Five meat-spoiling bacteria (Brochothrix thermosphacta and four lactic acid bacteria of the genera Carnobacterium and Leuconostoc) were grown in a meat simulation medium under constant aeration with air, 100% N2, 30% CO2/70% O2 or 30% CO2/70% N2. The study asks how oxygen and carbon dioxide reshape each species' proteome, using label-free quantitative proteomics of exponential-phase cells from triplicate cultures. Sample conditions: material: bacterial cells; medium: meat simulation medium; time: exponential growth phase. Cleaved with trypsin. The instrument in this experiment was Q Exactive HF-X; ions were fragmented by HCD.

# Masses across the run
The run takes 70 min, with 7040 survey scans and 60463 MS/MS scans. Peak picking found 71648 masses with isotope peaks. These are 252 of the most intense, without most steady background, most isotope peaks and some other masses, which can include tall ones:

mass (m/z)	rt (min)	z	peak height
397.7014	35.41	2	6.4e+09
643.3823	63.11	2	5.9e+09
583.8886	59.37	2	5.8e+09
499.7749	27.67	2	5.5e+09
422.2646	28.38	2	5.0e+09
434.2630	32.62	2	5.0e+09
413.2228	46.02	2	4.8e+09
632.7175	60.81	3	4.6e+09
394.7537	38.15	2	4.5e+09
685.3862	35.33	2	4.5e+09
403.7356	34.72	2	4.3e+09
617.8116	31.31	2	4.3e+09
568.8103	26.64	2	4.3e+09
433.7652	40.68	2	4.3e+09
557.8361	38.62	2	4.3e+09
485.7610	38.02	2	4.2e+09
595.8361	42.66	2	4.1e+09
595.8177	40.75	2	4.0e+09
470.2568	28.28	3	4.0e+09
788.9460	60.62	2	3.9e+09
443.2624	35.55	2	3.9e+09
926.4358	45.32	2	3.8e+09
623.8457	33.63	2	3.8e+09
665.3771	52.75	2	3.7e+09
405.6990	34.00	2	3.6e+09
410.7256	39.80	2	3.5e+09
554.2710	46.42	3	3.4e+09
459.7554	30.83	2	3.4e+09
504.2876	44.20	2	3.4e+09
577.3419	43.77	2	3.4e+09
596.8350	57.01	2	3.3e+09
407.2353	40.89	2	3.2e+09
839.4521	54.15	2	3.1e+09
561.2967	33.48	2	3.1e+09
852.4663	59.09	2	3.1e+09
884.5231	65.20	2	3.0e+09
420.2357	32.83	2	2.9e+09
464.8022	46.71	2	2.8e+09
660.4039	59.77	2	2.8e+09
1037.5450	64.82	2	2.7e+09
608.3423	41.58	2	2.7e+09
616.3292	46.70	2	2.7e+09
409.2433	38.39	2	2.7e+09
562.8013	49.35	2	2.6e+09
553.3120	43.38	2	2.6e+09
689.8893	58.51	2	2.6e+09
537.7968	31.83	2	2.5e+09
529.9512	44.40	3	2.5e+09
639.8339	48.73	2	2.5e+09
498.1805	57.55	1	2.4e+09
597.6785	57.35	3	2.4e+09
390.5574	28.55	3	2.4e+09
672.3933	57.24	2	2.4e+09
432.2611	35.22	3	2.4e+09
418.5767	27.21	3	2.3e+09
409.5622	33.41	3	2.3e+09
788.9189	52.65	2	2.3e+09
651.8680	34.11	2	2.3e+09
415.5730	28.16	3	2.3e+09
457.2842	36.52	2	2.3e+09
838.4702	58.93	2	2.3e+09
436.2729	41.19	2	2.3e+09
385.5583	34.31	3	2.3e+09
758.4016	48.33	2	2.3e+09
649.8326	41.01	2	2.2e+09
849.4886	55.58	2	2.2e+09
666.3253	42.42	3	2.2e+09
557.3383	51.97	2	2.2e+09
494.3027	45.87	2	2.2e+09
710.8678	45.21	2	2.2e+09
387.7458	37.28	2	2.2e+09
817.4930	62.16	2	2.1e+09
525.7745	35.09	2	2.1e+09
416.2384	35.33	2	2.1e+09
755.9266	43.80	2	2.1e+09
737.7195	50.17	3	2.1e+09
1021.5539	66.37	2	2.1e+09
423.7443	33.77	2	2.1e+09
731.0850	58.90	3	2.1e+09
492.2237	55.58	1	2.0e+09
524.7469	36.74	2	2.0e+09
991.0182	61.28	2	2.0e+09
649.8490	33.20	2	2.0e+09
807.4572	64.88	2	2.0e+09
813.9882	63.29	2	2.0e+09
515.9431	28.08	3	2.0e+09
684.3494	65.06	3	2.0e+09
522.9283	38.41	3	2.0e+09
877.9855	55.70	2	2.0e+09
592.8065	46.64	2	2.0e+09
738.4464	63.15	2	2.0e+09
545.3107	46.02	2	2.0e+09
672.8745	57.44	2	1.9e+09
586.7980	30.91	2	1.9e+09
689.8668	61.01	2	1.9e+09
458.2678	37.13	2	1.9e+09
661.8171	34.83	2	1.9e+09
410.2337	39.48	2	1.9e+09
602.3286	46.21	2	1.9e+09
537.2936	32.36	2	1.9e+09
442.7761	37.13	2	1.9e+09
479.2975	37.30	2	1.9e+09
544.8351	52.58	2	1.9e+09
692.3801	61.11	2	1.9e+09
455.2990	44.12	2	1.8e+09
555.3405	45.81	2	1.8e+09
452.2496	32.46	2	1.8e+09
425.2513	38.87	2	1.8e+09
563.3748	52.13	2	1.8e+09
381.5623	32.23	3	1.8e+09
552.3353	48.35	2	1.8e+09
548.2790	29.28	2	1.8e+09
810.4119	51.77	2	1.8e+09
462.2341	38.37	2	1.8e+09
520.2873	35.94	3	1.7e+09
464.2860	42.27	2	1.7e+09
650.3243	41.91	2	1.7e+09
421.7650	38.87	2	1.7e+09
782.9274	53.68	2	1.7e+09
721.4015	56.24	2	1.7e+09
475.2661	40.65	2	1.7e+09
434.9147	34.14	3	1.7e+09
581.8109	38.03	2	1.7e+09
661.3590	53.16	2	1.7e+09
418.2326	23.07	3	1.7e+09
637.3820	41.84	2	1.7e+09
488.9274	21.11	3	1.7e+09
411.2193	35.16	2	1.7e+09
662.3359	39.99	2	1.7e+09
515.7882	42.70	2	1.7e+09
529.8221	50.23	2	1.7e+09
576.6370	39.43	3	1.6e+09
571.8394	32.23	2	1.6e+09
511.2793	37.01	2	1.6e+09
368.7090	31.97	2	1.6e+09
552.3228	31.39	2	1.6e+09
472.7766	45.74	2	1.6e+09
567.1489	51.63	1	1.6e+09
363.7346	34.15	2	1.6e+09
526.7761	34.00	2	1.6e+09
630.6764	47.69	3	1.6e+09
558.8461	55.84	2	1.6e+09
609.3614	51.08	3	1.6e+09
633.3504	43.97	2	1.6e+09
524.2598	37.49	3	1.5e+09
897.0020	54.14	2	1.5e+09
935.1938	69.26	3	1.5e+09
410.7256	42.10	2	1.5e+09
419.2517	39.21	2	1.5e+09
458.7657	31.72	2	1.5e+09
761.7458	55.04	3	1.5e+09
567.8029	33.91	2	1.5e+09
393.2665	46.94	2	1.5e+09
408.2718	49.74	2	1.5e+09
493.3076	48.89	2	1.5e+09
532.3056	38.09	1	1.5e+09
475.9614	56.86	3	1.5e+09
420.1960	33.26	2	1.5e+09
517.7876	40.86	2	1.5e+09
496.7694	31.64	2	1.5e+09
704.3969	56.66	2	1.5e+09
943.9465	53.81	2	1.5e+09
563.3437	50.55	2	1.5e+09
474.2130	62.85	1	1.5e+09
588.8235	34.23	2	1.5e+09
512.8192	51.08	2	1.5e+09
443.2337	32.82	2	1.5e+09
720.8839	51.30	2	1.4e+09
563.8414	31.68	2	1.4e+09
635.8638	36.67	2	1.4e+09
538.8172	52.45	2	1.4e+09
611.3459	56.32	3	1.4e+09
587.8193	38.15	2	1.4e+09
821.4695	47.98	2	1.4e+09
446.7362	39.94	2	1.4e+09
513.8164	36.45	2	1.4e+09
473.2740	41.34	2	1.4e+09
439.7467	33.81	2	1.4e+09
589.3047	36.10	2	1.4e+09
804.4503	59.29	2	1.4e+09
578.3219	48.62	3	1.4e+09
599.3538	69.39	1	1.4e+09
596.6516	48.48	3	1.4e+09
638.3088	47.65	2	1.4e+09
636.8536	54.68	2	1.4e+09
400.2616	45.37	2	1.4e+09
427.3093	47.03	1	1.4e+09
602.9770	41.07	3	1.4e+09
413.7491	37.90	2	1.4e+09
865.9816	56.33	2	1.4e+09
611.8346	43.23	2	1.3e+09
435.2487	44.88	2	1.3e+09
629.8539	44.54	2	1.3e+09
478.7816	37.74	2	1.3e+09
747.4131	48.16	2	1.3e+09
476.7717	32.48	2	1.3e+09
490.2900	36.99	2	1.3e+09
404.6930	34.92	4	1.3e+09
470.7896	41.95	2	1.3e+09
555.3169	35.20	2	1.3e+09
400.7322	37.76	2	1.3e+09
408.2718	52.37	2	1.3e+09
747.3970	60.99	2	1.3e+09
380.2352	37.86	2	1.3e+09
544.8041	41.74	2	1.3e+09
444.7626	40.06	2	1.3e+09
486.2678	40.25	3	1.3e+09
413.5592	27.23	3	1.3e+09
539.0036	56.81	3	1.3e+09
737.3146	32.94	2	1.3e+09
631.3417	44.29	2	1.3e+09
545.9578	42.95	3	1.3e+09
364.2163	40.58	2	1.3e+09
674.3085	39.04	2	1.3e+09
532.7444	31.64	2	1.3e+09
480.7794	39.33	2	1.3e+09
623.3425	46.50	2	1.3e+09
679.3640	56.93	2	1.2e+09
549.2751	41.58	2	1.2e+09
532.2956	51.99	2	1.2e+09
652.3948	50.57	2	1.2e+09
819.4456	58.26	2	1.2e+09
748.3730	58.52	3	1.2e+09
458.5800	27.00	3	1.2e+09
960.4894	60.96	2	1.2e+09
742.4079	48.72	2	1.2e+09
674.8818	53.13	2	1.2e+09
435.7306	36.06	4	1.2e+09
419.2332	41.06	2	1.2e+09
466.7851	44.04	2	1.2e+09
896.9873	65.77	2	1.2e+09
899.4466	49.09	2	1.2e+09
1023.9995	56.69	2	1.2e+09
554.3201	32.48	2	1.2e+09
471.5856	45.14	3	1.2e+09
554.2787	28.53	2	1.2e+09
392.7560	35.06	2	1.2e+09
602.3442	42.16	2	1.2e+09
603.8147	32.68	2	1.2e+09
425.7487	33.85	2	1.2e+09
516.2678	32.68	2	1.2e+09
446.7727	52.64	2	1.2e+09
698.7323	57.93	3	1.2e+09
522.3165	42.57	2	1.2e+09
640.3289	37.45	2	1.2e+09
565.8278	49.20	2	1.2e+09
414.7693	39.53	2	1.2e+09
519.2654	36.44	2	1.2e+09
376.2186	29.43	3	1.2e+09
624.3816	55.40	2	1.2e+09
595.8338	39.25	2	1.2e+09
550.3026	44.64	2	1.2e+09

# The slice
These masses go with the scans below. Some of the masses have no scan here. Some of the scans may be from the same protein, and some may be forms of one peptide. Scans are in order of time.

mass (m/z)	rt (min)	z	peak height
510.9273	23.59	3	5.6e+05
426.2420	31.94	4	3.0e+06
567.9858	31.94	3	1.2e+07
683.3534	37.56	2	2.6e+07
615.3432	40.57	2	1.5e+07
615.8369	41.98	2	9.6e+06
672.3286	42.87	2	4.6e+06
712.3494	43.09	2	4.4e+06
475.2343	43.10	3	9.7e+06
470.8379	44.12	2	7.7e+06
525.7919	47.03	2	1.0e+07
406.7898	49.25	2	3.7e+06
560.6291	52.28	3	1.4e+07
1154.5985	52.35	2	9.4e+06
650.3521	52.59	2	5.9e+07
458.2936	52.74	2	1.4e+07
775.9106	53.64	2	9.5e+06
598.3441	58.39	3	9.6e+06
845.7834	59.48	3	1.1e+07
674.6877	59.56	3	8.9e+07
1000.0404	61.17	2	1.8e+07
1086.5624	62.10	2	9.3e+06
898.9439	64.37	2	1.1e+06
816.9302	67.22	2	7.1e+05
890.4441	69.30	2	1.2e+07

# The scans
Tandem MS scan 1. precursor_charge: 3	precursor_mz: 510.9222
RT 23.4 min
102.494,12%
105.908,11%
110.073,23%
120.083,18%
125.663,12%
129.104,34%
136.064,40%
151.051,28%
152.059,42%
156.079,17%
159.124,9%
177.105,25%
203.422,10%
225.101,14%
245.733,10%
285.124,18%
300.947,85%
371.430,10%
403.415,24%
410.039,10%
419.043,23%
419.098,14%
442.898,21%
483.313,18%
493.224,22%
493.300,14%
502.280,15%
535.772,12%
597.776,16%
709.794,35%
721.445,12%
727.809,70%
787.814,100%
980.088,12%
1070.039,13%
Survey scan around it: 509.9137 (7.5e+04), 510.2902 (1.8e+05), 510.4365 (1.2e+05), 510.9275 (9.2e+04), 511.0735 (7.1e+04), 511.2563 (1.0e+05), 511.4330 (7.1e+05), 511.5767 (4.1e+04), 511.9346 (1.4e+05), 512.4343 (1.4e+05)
Annotated peaks: -
ID: not identified

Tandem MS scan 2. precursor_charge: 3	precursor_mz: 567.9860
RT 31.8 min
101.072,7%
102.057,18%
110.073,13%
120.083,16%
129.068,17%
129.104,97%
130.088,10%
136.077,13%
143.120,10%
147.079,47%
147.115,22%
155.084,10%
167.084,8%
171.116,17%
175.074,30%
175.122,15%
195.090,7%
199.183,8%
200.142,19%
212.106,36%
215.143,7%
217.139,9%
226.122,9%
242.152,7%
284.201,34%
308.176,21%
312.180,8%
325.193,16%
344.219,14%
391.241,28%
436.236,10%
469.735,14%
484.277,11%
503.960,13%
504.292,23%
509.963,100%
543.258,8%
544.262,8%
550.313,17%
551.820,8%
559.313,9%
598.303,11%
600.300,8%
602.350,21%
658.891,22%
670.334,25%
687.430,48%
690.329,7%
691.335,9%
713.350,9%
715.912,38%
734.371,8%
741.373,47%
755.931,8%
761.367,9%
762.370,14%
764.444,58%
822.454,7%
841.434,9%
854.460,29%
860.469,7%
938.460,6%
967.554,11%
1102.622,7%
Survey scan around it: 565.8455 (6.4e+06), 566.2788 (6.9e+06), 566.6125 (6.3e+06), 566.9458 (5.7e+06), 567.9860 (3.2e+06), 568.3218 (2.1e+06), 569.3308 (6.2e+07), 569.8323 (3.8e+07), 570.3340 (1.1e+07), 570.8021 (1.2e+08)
Annotated peaks: {"imm. E": 102.057, "imm. F": 120.083, "y1-H2O": 129.104, "y1-NH3": 130.088, "a2": 147.079, "y1": 147.115, "b2": 175.074, "internal-PNL": 325.193, "y6^2+": 344.219, "y3": 391.241, "y14^3+": 509.963, "y10^2+": 551.820, "b6": 600.300, "y11^2+": 602.350, "y12^2+": 658.891, "y6": 687.430, "y13^2+": 715.912, "y14-NH3^2+": 755.931, "y14^2+": 764.444}
ID: SSPNLTSEAKPAKPFK
Assignment confidence: high
Next best: n/a
From: DnaD domain protein (BTBSAS_210005, A0A1D2KD25)

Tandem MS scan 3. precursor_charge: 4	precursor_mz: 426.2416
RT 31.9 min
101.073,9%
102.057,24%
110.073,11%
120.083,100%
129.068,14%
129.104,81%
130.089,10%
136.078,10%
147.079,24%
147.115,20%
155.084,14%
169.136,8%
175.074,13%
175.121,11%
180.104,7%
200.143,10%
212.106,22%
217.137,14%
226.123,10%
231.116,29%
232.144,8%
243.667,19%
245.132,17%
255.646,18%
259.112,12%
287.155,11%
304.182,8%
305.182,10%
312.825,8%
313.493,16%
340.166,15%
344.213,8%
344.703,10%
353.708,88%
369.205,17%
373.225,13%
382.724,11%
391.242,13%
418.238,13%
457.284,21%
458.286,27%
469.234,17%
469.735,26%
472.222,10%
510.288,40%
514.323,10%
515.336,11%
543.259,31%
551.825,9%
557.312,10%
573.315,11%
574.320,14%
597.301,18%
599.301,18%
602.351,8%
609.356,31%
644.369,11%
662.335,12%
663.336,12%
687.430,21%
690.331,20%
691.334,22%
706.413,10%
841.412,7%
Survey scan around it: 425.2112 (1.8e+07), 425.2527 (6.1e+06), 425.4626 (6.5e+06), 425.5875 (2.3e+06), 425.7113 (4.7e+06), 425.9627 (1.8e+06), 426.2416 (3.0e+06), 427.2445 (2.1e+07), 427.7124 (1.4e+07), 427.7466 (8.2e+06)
The same neutral mass as scan 2, at another charge and at about the same time. The peaks in common include that scan's b2, y1, y3, y6, y10^2+ and y11^2+.
Annotated peaks: {"imm. E": 102.057, "imm. F": 120.083, "y1-H2O": 129.104, "y1-NH3": 130.089, "a2": 147.079, "y1": 147.115, "b2": 175.074, "y14^4+": 382.724, "y3": 391.242, "y10^2+": 551.825, "y11^2+": 602.351, "y6": 687.430}
ID: SSPNLTSEAKPAKPFK
Assignment confidence: fairly high
Next best: n/a
From: DnaD domain protein (BTBSAS_210005, A0A1D2KD25)
Looks chimeric with: REGEAFAPGANPMHGR (4+), giving y1 175.121, y2 232.144, y3 369.205, b4 472.222, b5 543.259, y5 597.301, b6 690.331

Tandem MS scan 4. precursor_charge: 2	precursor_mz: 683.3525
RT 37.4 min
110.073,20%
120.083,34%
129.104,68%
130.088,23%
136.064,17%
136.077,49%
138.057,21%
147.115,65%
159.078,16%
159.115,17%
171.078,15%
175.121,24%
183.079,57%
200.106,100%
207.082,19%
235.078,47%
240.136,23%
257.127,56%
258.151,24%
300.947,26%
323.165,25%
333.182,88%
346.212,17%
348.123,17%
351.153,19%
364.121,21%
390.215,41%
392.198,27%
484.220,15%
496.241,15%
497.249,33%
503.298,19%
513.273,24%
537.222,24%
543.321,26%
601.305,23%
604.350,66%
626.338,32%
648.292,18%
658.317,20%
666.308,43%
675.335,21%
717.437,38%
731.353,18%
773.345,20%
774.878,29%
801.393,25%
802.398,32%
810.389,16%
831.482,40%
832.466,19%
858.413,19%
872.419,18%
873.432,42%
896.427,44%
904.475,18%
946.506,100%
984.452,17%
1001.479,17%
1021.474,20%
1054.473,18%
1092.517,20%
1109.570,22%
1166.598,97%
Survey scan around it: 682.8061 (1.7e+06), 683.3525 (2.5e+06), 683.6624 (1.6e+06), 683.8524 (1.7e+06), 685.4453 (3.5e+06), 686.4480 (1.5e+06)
Annotated peaks: {"imm. Y": 136.077, "y1": 175.121, "b2-NH3": 183.079, "b2": 200.106, "b3": 257.127, "y3": 390.215, "y4": 503.298, "y5": 604.350, "y6": 717.437, "y7": 831.482, "y8": 946.506, "y9": 1109.570, "y10": 1166.598}
ID: AQGYN[Deamidated]NITITNR
Assignment confidence: medium
Next best: AQGYNN[Deamidated]ITITNR, very low
From: Shikimate dehydrogenase (NADP(+)) (aroE, A0A1D2LAQ0)

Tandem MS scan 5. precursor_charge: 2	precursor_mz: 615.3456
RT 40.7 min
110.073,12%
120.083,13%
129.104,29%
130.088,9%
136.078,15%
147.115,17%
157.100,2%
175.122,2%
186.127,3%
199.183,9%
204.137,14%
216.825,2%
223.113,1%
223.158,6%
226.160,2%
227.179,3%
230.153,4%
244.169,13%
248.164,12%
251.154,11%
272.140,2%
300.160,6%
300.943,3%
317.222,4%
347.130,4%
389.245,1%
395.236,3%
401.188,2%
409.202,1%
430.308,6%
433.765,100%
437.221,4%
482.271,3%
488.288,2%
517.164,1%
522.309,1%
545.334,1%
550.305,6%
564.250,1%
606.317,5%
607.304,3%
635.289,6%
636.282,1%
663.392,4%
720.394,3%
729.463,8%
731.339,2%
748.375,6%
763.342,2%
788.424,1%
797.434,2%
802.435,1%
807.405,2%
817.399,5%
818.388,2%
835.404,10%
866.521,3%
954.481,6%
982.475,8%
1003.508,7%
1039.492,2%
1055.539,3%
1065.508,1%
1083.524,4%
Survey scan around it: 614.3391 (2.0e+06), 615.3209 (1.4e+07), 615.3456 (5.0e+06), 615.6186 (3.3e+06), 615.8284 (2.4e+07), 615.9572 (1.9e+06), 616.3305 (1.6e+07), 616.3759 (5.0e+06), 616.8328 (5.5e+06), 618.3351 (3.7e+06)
Annotated peaks: {"y1-H2O": 129.104, "y1-NH3": 130.088, "y1": 147.115, "a2": 199.183, "b2": 227.179, "y6-NH3^2+": 300.160, "y5": 488.288, "y7": 802.435, "y9": 1003.508}
ID: ILSNWQANGVK
Assignment confidence: fairly high
Next best: n/a
From: DnaD domain protein (BTBSAS_210005, A0A1D2KD25)

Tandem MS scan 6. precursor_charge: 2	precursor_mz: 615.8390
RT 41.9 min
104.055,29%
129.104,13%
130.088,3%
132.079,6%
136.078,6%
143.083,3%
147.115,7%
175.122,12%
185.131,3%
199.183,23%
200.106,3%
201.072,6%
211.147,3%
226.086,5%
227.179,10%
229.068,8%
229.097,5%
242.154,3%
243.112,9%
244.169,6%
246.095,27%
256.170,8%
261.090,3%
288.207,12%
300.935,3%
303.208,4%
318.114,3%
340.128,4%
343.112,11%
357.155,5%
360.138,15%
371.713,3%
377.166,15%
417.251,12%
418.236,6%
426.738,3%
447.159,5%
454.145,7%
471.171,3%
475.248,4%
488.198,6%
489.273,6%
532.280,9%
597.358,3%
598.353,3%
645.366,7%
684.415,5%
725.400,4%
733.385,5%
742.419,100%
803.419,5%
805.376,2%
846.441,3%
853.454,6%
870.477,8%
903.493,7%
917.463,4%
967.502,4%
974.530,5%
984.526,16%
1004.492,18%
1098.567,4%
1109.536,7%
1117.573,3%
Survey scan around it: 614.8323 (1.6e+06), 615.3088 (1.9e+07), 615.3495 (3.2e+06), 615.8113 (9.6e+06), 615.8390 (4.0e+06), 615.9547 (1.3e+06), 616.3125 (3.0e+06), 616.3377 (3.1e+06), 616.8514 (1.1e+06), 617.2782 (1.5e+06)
Compared with scan 5, this peptide measures about 0.99 Da heavier. The peaks in common include that scan's b2 and y1. Moved by the same mass: that scan's y5 to 489.273, y7 to 803.419, y9 to 1004.492.
Annotated peaks: {"y1-H2O": 129.104, "y1-NH3": 130.088, "y1": 147.115, "a2": 199.183, "b2": 227.179, "y3": 303.208, "y4": 418.236, "y5": 489.273, "y7": 803.419, "y8": 917.463, "y9": 1004.492, "y10": 1117.573}
ID: ILSNWQAN[Deamidated]GVK
Assignment confidence: fairly high
Next best: n/a
From: DnaD domain protein (BTBSAS_210005, A0A1D2KD25)

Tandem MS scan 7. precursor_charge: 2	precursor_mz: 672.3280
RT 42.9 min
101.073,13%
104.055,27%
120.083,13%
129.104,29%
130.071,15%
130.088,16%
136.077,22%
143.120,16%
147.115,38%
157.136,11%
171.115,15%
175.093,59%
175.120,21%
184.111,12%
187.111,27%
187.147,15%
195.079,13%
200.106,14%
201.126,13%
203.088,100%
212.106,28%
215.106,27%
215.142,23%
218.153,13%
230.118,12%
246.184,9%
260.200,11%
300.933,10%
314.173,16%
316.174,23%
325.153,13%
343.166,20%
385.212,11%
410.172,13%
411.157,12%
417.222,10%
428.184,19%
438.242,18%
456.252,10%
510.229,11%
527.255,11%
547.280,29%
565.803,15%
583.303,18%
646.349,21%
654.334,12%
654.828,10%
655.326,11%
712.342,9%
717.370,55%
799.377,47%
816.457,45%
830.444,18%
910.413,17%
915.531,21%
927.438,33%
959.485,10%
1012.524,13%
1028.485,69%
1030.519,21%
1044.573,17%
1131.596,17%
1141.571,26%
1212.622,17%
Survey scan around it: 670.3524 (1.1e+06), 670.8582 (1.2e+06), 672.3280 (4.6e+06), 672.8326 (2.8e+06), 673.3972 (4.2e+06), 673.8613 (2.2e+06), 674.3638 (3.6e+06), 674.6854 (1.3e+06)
Annotated peaks: {"imm. Q": 101.073, "imm. M": 104.055, "y1-H2O": 129.104, "y1-NH3": 130.088, "imm. Y": 136.077, "y1": 147.115, "a2": 175.093, "b2": 203.088, "y2": 260.200, "b3": 316.174, "b4": 417.222, "y4": 583.303, "y5": 712.342, "y6": 799.377, "y7-NH3": 910.413, "y7": 927.438, "y8": 1028.485, "y9": 1141.571}
ID: MALTQSEC[Carbamidomethyl]YIK
Assignment confidence: high
Next best: n/a
From: DnaD domain protein (BTBSAS_210005, A0A1D2KD25)

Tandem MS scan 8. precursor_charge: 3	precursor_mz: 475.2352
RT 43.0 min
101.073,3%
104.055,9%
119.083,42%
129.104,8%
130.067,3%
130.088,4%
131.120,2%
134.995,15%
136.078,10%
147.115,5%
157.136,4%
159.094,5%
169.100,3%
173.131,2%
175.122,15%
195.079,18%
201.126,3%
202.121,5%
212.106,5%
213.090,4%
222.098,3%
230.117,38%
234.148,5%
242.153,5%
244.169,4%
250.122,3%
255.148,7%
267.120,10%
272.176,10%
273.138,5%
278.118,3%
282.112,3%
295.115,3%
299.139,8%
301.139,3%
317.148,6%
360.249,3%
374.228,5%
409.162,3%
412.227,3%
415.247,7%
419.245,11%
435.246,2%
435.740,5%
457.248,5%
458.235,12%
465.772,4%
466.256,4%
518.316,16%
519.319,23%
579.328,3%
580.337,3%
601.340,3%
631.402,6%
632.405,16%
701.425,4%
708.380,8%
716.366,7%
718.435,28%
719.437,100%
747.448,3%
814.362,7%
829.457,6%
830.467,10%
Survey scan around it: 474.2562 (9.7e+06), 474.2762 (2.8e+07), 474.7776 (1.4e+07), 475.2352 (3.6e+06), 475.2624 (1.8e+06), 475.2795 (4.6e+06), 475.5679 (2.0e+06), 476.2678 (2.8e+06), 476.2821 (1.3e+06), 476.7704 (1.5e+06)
Annotated peaks: {"imm. M": 104.055, "y1-H2O": 129.104, "y1-NH3": 130.088, "imm. Y": 136.078, "y1": 147.115, "imm. W": 159.094, "y2": 244.169, "a2": 267.120, "b2": 295.115, "b3": 409.162, "y5": 601.340, "y6": 716.366, "y7": 829.457}
ID: MYNWLDDNKPK
Assignment confidence: fairly high
Next best: n/a
From: DnaD domain protein (BTBSAS_210005, A0A1D2KD25)

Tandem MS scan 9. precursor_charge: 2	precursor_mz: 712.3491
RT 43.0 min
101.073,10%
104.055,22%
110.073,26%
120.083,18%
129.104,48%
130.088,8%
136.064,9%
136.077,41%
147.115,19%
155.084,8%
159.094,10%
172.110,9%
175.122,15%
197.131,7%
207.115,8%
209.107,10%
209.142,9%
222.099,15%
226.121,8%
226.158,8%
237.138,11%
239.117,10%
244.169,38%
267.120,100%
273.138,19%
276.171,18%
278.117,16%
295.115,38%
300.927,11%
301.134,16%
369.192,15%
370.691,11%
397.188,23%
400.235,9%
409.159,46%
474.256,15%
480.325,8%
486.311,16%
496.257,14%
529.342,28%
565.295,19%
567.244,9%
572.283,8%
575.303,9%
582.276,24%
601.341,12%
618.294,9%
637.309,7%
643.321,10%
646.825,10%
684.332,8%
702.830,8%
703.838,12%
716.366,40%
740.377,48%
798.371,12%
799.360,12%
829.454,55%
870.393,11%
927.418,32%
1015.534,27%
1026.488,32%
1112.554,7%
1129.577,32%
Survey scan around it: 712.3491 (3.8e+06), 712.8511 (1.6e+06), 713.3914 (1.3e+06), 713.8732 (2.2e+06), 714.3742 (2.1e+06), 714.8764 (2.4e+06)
Same neutral mass as scan 8, at another charge and at about the same time. Recurring here: scan 8's b2, b3, y1, y2, y5, y6 and y7.
Annotated peaks: {"imm. M": 104.055, "y1-H2O": 129.104, "y1-NH3": 130.088, "imm. Y": 136.077, "y1": 147.115, "imm. W": 159.094, "y2-H2O": 226.158, "y2": 244.169, "a2": 267.120, "internal-NW-CO": 273.138, "internal-YN": 278.117, "b2": 295.115, "internal-NW": 301.134, "b3": 409.159, "y4": 486.311, "y9^2+": 565.295, "y5": 601.341, "y10^2+": 646.825, "precursor-NH3^2+": 703.838, "y6": 716.366, "y7": 829.454, "y8": 1015.534, "y9-NH3": 1112.554, "y9": 1129.577}
ID: MYNWLDDNKPK
Assignment confidence: high
Next best: n/a
From: DnaD domain protein (BTBSAS_210005, A0A1D2KD25)
Looks chimeric with: GNETFKLESPYQPAGDQPR (3+), giving y1 175.122, y3 400.235, y5 572.283, y6 643.321, y7 740.377

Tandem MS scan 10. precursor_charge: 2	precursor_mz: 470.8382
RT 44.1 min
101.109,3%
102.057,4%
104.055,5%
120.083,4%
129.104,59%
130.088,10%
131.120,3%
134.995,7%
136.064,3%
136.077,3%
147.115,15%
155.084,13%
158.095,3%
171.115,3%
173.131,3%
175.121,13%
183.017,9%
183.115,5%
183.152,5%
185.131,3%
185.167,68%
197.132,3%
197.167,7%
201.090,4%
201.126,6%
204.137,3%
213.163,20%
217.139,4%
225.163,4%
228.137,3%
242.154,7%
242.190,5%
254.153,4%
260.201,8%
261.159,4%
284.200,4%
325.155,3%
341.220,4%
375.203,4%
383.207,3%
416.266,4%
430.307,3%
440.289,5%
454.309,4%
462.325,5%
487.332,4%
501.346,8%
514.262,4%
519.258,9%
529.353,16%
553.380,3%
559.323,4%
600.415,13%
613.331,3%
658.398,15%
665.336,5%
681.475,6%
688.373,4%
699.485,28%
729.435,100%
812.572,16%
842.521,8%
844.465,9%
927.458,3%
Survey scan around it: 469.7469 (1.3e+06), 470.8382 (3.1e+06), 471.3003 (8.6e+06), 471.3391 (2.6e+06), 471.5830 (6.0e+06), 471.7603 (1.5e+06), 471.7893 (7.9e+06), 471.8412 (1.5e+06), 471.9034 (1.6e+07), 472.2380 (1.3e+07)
Annotated peaks: {"a1": 101.109, "y1-H2O": 129.104, "y1-NH3": 130.088, "y1": 147.115, "b2-NH3": 225.163, "b2": 242.190, "y2": 260.201, "y4": 430.307, "precursor-NH3^2+": 462.325, "y5": 501.346, "y6": 600.415, "b7": 681.475, "y7": 699.485, "y8": 812.572}
ID: KLVVAGLIK
Assignment confidence: high
Next best: n/a
From: Transcriptional regulator (CNY62_10265, A0A1D2LFT7)

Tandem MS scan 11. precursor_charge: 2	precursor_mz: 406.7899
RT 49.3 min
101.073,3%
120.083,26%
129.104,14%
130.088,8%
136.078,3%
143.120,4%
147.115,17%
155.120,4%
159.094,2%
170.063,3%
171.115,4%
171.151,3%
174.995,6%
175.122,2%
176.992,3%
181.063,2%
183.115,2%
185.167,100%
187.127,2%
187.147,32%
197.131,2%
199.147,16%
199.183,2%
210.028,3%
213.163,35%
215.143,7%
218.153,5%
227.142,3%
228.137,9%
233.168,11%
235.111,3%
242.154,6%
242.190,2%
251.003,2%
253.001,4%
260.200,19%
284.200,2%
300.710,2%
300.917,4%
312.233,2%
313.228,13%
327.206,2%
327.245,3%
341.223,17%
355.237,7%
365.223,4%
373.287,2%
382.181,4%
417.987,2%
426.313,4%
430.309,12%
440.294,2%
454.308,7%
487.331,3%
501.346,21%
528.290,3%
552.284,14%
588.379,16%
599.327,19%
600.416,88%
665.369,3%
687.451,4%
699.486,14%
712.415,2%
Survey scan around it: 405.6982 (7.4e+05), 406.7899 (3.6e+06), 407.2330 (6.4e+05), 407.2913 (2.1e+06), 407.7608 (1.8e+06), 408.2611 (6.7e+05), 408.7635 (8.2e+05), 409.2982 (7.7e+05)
Relative to scan 10, this peptide measures about 128.10 Da lighter. Shared peaks include scan 10's y1, y2, y4, y5, y6 and y7.
Annotated peaks: {"y1-H2O": 129.104, "y1-NH3": 130.088, "internal-VA-CO": 143.120, "y1": 147.115, "internal-VA": 171.115, "internal-VV-CO": 171.151, "a2": 185.167, "internal-VV": 199.147, "b2": 213.163, "internal-VAG": 228.137, "internal-AGL": 242.154, "y2-H2O": 242.190, "y2": 260.200, "internal-GLI": 284.200, "y6^2+": 300.710, "b3": 312.233, "internal-VVAG": 327.206, "internal-VAGL": 341.223, "internal-AGLI": 355.237, "y3": 373.287, "y4": 430.309, "b5": 440.294, "y5": 501.346, "y6": 600.416, "y7": 699.486}
ID: LVVAGLIK
Assignment confidence: high
Next best: n/a
From: Transcriptional regulator (CNY62_10265, A0A1D2LFT7)

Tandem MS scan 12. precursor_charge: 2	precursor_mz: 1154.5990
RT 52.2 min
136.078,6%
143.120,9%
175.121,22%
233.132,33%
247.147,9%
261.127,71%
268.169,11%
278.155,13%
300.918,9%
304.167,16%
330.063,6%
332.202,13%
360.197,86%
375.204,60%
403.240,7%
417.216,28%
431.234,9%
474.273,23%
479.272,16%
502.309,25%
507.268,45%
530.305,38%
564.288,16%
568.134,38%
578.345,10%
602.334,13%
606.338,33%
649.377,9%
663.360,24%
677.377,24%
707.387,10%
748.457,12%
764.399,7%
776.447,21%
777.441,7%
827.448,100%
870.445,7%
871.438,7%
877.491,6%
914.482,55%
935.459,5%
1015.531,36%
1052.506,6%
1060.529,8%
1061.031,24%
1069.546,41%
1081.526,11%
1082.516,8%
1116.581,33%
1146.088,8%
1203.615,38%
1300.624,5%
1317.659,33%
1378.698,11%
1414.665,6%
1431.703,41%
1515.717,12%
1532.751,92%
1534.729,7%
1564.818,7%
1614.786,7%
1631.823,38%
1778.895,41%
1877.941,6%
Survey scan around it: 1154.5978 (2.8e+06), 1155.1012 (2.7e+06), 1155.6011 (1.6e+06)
Annotated peaks: {"imm. Y": 136.078, "a2": 143.120, "y1": 175.121, "internal-PY-CO": 233.132, "internal-VF": 247.147, "internal-PY": 261.127, "b3": 268.169, "y2": 304.167, "internal-PYV": 360.197, "y3": 375.204, "a4": 403.240, "b4": 431.234, "y4": 474.273, "a5": 502.309, "internal-PYVF": 507.268, "b5": 530.305, "y5": 602.334, "internal-PYVFV": 606.338, "a6": 649.377, "b6": 677.377, "internal-PYVFVT": 707.387, "b7": 776.447, "y7": 827.448, "b8": 877.491, "y8": 914.482, "y9": 1015.531, "y19-NH3^2+": 1061.031, "y19^2+": 1069.546, "y10": 1116.581, "precursor-NH3^2+": 1146.088, "y11": 1203.615, "y12-NH3": 1300.624, "y12": 1317.659, "y13-NH3": 1414.665, "y13": 1431.703, "y14-NH3": 1515.717, "y14": 1532.751, "y15-NH3": 1614.786, "y15": 1631.823, "y16": 1778.895}
ID: GIPYVFVTNNSTTSPQQVAER
Assignment confidence: high
Next best: n/a
From: TIGR01457 family HAD-type hydrolase (CNY62_08355, A0A1D2K067)

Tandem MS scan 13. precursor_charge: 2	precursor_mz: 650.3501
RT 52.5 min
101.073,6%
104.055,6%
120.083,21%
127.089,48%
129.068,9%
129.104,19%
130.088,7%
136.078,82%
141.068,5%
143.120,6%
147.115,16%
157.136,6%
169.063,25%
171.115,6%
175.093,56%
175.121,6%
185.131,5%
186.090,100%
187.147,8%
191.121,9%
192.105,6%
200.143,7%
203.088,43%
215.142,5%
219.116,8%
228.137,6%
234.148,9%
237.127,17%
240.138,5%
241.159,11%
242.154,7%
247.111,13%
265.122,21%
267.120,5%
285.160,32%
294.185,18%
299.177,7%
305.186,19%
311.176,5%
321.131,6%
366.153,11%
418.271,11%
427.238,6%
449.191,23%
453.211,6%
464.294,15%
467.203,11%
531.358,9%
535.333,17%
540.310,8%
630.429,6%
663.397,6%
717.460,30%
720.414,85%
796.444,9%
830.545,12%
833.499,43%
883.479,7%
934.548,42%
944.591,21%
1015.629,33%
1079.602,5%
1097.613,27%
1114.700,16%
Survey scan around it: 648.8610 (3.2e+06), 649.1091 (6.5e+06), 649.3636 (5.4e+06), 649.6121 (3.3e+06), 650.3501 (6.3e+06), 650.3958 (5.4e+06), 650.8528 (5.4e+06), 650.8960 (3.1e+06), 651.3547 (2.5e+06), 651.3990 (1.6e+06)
Annotated peaks: {"imm. Q": 101.073, "imm. M": 104.055, "imm. F": 120.083, "internal-AG": 129.068, "y1-H2O": 129.104, "y1-NH3": 130.088, "imm. Y": 136.078, "internal-IG-CO": 143.120, "y1": 147.115, "internal-IG": 171.115, "a2": 175.093, "internal-TI-CO": 187.147, "b2": 203.088, "internal-TI": 215.142, "internal-YT-CO": 237.127, "internal-AGL": 242.154, "internal-YT-H2O": 247.111, "internal-YT": 265.122, "y2": 294.185, "internal-IGQ": 299.177, "b3": 366.153, "b4-H2O": 449.191, "y4": 464.294, "b4": 467.203, "y5": 535.333, "y10-H2O^2+": 540.310, "y6": 663.397, "y7": 720.414, "y8": 833.499, "y9": 934.548, "y10-H2O": 1079.602, "y10": 1097.613}
ID: AMYTIGQAGLFK
Assignment confidence: high
Next best: n/a
From: TIGR01457 family HAD-type hydrolase (CNY62_08355, A0A1D2K067)
Looks chimeric with: GQVANLSVLIASK (2+), giving b2 186.090, y2 234.148, b3 285.160, y3 305.186, y4 418.271, y5 531.358, y6 630.429, y7 717.460, y8 830.545, y9 944.591, y10 1015.629, y11 1114.700

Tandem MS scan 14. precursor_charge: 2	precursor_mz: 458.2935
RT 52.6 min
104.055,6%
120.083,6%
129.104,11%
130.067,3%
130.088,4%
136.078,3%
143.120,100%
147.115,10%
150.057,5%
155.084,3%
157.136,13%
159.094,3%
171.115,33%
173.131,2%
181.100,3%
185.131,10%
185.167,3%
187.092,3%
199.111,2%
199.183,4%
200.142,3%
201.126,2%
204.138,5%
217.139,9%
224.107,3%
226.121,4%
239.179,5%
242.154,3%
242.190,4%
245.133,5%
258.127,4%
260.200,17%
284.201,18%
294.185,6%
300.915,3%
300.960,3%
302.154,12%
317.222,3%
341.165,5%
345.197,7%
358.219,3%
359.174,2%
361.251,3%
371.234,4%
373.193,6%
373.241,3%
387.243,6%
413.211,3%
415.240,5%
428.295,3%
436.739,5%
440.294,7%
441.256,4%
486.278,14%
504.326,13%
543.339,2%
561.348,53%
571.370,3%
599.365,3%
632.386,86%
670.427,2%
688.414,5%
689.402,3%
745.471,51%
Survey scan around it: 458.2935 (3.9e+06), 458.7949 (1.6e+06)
Annotated peaks: {"imm. F": 120.083, "y1-H2O": 129.104, "y1-NH3": 130.088, "a2": 143.120, "y1": 147.115, "internal-GP": 155.084, "internal-IA-CO": 157.136, "b2": 171.115, "internal-IA": 185.131, "internal-PF-CO": 217.139, "internal-AGP": 226.121, "internal-IAG": 242.154, "y2-H2O": 242.190, "internal-PF": 245.133, "y2": 260.200, "b3": 284.201, "internal-GPF": 302.154, "internal-PFL": 358.219, "internal-AGPF": 373.193, "y7^2+": 373.241, "internal-GPFL": 415.240, "y4": 504.326, "y5": 561.348, "y6": 632.386, "y7": 745.471}
ID: GIIAGPFLK
Assignment confidence: high
Next best: n/a
From: Transcriptional regulator (CNY62_10265, A0A1D2LFT7)

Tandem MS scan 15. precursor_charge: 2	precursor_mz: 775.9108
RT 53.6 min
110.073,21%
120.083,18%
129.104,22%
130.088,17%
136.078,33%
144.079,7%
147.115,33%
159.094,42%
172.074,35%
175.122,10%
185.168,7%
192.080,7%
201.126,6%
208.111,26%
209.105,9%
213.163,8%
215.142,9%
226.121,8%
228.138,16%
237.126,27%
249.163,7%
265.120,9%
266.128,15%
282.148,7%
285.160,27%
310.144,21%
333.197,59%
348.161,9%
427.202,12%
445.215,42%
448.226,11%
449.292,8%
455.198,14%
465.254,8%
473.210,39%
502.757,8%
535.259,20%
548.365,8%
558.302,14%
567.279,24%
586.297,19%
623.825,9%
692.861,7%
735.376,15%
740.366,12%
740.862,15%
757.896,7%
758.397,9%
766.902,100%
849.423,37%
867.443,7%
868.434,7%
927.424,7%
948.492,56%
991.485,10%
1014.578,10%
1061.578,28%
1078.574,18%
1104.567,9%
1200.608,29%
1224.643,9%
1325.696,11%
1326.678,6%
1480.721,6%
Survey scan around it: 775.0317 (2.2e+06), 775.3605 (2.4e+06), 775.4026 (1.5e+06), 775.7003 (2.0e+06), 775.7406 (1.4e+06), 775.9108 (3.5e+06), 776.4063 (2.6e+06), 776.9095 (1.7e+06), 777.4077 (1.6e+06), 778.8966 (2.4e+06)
Annotated peaks: {"y1-H2O": 129.104, "y1-NH3": 130.088, "imm. Y": 136.078, "y1": 147.115, "imm. W": 159.094, "internal-IV-CO": 185.168, "internal-SL": 201.126, "b2-H2O": 208.111, "internal-IV": 213.163, "b2": 226.121, "internal-TY-CO": 237.126, "internal-TY": 265.120, "b3-NH3": 310.144, "y2": 333.197, "y3": 448.226, "b4-NH3": 473.210, "y4": 535.259, "b5-NH3": 586.297, "y6": 735.376, "precursor-H2O^2+": 766.902, "y7": 849.423, "y8": 948.492, "y9": 1061.578, "b11-H2O": 1200.608, "y10": 1224.643, "y11": 1325.696}
ID: QPTYIVNSLSDWK
Assignment confidence: high
Next best: n/a
From: TIGR01457 family HAD-type hydrolase (CNY62_08355, A0A1D2K067)

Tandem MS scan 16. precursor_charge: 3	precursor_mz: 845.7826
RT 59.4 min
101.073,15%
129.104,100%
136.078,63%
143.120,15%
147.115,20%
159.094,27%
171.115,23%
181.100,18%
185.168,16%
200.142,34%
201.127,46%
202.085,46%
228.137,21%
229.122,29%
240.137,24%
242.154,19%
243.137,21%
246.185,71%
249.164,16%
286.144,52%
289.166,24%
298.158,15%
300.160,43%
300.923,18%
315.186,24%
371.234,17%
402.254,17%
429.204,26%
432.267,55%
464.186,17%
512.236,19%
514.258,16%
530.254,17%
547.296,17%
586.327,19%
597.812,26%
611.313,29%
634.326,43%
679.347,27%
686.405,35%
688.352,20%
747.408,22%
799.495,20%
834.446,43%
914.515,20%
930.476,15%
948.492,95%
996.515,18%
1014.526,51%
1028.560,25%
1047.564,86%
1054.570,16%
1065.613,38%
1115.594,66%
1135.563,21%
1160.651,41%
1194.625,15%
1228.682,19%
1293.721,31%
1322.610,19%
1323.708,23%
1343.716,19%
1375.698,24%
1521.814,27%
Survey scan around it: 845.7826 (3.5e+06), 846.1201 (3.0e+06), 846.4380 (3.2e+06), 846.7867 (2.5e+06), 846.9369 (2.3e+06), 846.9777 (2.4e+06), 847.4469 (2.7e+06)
Annotated peaks: {"imm. Q": 101.073, "imm. Y": 136.078, "imm. W": 159.094, "internal-TV": 201.127, "internal-DL": 229.122, "internal-LE": 243.137, "y2": 246.185, "b3": 300.160, "internal-WK": 315.186, "b4": 429.204, "y3": 432.267, "b5": 530.254, "y4": 547.296, "b11-H2O^2+": 597.812, "b6-H2O": 611.313, "y5": 634.326, "b12-H2O^2+": 679.347, "b12^2+": 688.352, "y6": 747.408, "y7": 834.446, "y8-H2O": 930.476, "y8": 948.492, "b9-H2O": 996.515, "b9": 1014.526, "y9": 1047.564, "y10": 1160.651, "b11-H2O": 1194.625, "y11": 1323.708, "b12": 1375.698, "y13": 1521.814}
ID: ADLETVEKQPTYIVNSLSDWKV
Assignment confidence: high
Next best: n/a
From: TIGR01457 family HAD-type hydrolase (CNY62_08355, A0A1D2K067)
Looks chimeric with: SNFDLSNDLGNLLNR (2+), giving b2 202.085, y2 289.166, y3 402.254, b4 464.186, y6 686.405, y7 799.495, y8 914.515, y9 1028.560, y10 1115.594, y11 1228.682, y12 1343.716

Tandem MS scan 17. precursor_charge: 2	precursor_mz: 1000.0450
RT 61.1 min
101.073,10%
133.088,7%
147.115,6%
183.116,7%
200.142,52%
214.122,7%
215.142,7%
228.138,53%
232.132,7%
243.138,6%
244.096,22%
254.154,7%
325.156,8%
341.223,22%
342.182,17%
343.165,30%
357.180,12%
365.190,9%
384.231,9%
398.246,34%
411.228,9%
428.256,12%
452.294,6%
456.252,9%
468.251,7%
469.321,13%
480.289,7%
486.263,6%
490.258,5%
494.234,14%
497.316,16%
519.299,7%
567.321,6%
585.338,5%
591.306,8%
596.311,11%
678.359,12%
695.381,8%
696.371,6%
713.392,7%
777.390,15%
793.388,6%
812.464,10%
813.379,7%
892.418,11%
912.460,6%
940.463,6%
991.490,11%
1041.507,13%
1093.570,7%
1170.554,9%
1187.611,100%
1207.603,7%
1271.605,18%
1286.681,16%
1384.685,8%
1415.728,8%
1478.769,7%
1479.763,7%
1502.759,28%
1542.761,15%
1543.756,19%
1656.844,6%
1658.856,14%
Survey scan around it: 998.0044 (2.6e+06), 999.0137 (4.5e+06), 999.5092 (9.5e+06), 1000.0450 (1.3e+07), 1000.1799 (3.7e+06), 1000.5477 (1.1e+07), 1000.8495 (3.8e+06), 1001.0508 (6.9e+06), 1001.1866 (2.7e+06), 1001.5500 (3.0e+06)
Annotated peaks: {"y1": 147.115, "a2": 200.142, "b2": 228.138, "b3": 341.223, "b4": 398.246, "internal-PVVD": 411.228, "a5": 469.321, "b5-NH3": 480.289, "y4": 490.258, "b5": 497.316, "b6-NH3": 567.321, "y5": 591.306, "b7-H2O": 695.381, "b7-NH3": 696.371, "b7": 713.392, "y6": 777.390, "b8": 812.464, "y7": 892.418, "y8": 991.490, "y10": 1187.611, "y11": 1286.681, "y12": 1415.728, "y13": 1502.759, "y15": 1658.856}
ID: NILGVSEVPVVDWTDVEK
Assignment confidence: fairly high
Next best: n/a
From: Transcriptional regulator (CNY62_10265, A0A1D2LFT7)
Looks chimeric with: VNQIGTLTETFDAIEM[Oxidation]AK (2+), giving b2 214.122, b3 342.182, y3 365.190, y4 494.234, y6 678.359, y7 793.388, y8 940.463, y9 1041.507, y10 1170.554, y11 1271.605, y12 1384.685, y14 1542.761

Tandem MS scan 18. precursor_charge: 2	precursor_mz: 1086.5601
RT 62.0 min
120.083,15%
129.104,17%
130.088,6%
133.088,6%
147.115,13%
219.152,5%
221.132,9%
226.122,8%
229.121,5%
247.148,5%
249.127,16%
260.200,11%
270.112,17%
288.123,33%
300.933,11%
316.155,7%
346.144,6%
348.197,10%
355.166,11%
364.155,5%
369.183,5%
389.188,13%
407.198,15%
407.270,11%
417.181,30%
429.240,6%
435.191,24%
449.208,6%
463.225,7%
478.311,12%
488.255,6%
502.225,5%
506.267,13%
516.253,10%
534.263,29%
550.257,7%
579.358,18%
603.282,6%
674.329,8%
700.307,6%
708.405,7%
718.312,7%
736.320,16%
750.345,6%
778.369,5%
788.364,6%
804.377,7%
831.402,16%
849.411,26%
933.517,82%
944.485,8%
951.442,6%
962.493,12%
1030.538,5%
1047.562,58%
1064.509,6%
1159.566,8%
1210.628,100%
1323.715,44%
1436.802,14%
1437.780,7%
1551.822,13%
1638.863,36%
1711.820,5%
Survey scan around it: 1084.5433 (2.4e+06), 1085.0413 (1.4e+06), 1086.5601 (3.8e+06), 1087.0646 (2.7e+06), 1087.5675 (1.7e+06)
Annotated peaks: {"imm. F": 120.083, "y1-H2O": 129.104, "y1-NH3": 130.088, "y1": 147.115, "internal-FV-CO": 219.152, "internal-TF-CO": 221.132, "internal-PQ": 226.122, "internal-DL": 229.121, "internal-FV": 247.148, "internal-TF": 249.127, "y2": 260.200, "b3-H2O": 270.112, "b3": 288.123, "internal-SDL": 316.155, "internal-DTF-H2O": 346.144, "internal-TFV": 348.197, "internal-PQE": 355.166, "internal-DTF": 364.155, "a4": 407.198, "y3": 407.270, "b4-H2O": 417.181, "internal-SDLI": 429.240, "b4": 435.191, "internal-FVSD": 449.208, "internal-DTFV": 463.225, "y4": 478.311, "internal-IYNP": 488.255, "a5": 506.267, "b5-H2O": 516.253, "b5": 534.263, "y5": 579.358, "b6-H2O": 603.282, "y6": 708.405, "b7-H2O": 718.312, "b7": 736.320, "b8-H2O": 831.402, "b8": 849.411, "y8": 933.517, "b9-H2O": 944.485, "b9": 962.493, "y9-NH3": 1030.538, "y9": 1047.562, "y10": 1210.628, "y11": 1323.715, "y12": 1436.802, "y13": 1551.822, "y14": 1638.863}
ID: ADTFVSDLIYNPQETAFLK
Assignment confidence: high
Next best: n/a
From: Shikimate dehydrogenase (NADP(+)) (aroE, A0A1D2LAQ0)

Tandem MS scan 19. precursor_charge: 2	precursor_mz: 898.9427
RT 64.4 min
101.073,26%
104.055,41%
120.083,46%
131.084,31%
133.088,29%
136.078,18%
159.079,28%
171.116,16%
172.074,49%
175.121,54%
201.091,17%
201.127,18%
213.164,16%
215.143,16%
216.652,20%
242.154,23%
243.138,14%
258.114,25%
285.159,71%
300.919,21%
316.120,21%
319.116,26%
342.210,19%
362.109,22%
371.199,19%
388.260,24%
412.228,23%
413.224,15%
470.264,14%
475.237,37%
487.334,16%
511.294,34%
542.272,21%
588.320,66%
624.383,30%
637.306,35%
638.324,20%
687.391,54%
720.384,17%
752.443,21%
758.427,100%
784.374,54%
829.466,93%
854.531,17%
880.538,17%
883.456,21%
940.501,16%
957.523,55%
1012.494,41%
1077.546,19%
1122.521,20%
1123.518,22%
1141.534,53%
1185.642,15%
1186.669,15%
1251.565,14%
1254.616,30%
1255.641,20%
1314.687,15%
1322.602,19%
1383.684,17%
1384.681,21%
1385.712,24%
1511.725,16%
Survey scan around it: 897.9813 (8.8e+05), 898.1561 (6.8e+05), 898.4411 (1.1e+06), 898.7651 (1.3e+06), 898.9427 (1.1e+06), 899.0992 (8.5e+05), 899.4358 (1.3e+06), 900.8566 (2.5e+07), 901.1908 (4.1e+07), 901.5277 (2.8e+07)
Annotated peaks: {"imm. Q": 101.073, "imm. M": 104.055, "imm. F": 120.083, "b2": 172.074, "y1": 175.121, "b3": 285.159, "internal-LQE": 371.199, "b4": 413.224, "y5": 637.306, "b6-NH3": 638.324, "y6": 784.374, "y9-H2O": 1123.518, "y9": 1141.534, "y10": 1254.616, "y12": 1511.725}
ID: NGLQELEEVFSLM[Oxidation]DR via the M+1 peak
Assignment confidence: high
Next best: n/a
From: Transcriptional regulator (CNY62_10265, A0A1D2LFT7)

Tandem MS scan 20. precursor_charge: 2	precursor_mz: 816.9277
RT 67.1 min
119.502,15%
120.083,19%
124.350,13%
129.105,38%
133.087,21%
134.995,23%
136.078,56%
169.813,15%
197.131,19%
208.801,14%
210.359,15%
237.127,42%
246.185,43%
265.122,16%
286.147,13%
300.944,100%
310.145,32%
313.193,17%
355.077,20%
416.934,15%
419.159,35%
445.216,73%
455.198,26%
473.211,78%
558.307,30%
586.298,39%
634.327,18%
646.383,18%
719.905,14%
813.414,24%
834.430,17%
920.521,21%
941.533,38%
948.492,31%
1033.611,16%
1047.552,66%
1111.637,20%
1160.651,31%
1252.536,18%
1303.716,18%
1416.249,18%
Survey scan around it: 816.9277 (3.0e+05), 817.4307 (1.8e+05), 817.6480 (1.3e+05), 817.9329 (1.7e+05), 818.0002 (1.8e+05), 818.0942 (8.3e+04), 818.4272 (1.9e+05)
Against scan 16, this peptide measures about 902.49 Da lighter. Recurring here: that scan's y2, y5, y8, y9 and y10. Shifted by that mass: that scan's b12 to 473.211 (b4 here).
Annotated peaks: {"imm. Y": 136.078, "y2": 246.185, "b3": 310.145, "a4": 445.216, "b4-H2O": 455.198, "b4": 473.211, "b5": 586.298, "y5": 634.327, "y8": 948.492, "y9": 1047.552, "y10": 1160.651}
ID: [Gln->pyro-Glu]-QPTYIVNSLSDWKV
Assignment confidence: high
Next best: n/a
From: TIGR01457 family HAD-type hydrolase (CNY62_08355, A0A1D2K067)

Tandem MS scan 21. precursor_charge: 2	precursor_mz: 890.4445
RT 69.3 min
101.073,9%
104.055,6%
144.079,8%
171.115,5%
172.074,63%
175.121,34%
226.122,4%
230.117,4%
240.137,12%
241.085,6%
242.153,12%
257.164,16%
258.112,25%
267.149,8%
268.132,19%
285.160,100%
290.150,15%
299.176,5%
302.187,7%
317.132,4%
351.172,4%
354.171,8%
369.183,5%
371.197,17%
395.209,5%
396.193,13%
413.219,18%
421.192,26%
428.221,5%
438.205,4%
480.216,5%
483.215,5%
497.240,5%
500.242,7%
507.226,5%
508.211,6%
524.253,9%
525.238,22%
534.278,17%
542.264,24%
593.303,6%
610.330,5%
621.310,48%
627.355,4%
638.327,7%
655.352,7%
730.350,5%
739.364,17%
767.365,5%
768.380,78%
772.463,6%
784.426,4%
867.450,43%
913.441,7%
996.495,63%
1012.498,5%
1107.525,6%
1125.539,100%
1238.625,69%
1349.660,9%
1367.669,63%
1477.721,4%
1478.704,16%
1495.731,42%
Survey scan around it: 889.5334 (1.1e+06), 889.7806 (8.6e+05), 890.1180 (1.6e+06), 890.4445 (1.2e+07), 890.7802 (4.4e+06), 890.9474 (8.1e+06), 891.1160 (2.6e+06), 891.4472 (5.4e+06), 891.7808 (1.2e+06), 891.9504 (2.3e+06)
Annotated peaks: {"imm. Q": 101.073, "imm. M": 104.055, "a2": 144.079, "internal-GL": 171.115, "b2": 172.074, "y1": 175.121, "internal-QE-CO": 230.117, "internal-LQ": 242.153, "a3": 257.164, "internal-QE": 258.112, "b3-H2O": 267.149, "b3-NH3": 268.132, "b3": 285.160, "y2": 290.150, "internal-GLQ": 299.176, "internal-LQE": 371.197, "b4-H2O": 395.209, "b4-NH3": 396.193, "b4": 413.219, "y3": 421.192, "internal-GLQE": 428.221, "internal-QELE": 500.242, "b5-H2O": 524.253, "b5-NH3": 525.238, "y4": 534.278, "b5": 542.264, "y5": 621.310, "a6": 627.355, "b6-NH3": 638.327, "b6": 655.352, "y12-H2O^2+": 739.364, "b7-NH3": 767.365, "y6": 768.380, "y7": 867.450, "b8": 913.441, "y8": 996.495, "b9": 1012.498, "y9-H2O": 1107.525, "y9": 1125.539, "y10": 1238.625, "y11-H2O": 1349.660, "y11": 1367.669, "y12-H2O": 1477.721, "y12-NH3": 1478.704, "y12": 1495.731}
ID: NGLQELEEVFSLMDR
Assignment confidence: high
Next best: n/a
From: Transcriptional regulator (CNY62_10265, A0A1D2LFT7)

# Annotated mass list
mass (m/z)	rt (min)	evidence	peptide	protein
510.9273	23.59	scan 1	no label	-
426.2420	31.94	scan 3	SSPNLTSEAKPAKPFK	DnaD domain protein (A0A1D2KD25)
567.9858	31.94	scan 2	SSPNLTSEAKPAKPFK	DnaD domain protein (A0A1D2KD25)
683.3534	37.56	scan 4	AQGYN[Deamidated]NITITNR (site uncertain)	aroE
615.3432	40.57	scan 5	ILSNWQANGVK	DnaD domain protein (A0A1D2KD25)
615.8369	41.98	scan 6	ILSNWQAN[Deamidated]GVK	DnaD domain protein (A0A1D2KD25)
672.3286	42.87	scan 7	MALTQSEC[Carbamidomethyl]YIK	DnaD domain protein (A0A1D2KD25)
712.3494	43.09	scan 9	MYNWLDDNKPK	DnaD domain protein (A0A1D2KD25)
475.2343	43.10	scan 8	MYNWLDDNKPK	DnaD domain protein (A0A1D2KD25)
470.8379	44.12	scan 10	KLVVAGLIK	Transcriptional regulator (A0A1D2LFT7)
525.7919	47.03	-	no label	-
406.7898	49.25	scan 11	LVVAGLIK	Transcriptional regulator (A0A1D2LFT7)
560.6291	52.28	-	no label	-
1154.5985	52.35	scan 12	GIPYVFVTNNSTTSPQQVAER	TIGR01457 family HAD-type hydrolase (A0A1D2K067)
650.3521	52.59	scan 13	AMYTIGQAGLFK	TIGR01457 family HAD-type hydrolase (A0A1D2K067)
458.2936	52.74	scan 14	GIIAGPFLK	Transcriptional regulator (A0A1D2LFT7)
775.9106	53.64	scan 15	QPTYIVNSLSDWK	TIGR01457 family HAD-type hydrolase (A0A1D2K067)
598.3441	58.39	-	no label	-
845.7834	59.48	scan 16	ADLETVEKQPTYIVNSLSDWKV	TIGR01457 family HAD-type hydrolase (A0A1D2K067)
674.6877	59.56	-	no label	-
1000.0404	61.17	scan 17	NILGVSEVPVVDWTDVEK	Transcriptional regulator (A0A1D2LFT7)
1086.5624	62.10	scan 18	ADTFVSDLIYNPQETAFLK	aroE
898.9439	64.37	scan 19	NGLQELEEVFSLM[Oxidation]DR via the M+1 peak	Transcriptional regulator (A0A1D2LFT7)
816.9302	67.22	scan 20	[Gln->pyro-Glu]-QPTYIVNSLSDWKV	TIGR01457 family HAD-type hydrolase (A0A1D2K067)
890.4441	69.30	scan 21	NGLQELEEVFSLMDR	Transcriptional regulator (A0A1D2LFT7)

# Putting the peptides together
- Scans 2, 3, 5, 6, 7, 8 and 9: 4 peptides of DnaD domain protein (BTBSAS_210005, A0A1D2KD25). These scans cover residues 61-71, 184-194 and 217-243 of its 244 residues.
- Scans 4 and 18: 2 peptides of Shikimate dehydrogenase (NADP(+)) (aroE, A0A1D2LAQ0). These scans cover residues 141-152 and 208-226 of its 273 residues.
- Scans 10, 11, 14, 17, 19 and 21: 5 peptides of Transcriptional regulator (CNY62_10265, A0A1D2LFT7). These scans cover residues 48-56, 109-123 and 131-157 of its 166 residues.
- Scans 12, 13, 15, 16 and 20: 5 peptides of TIGR01457 family HAD-type hydrolase (CNY62_08355, A0A1D2K067). These scans cover residues 36-56, 88-99 and 233-254 of its 254 residues.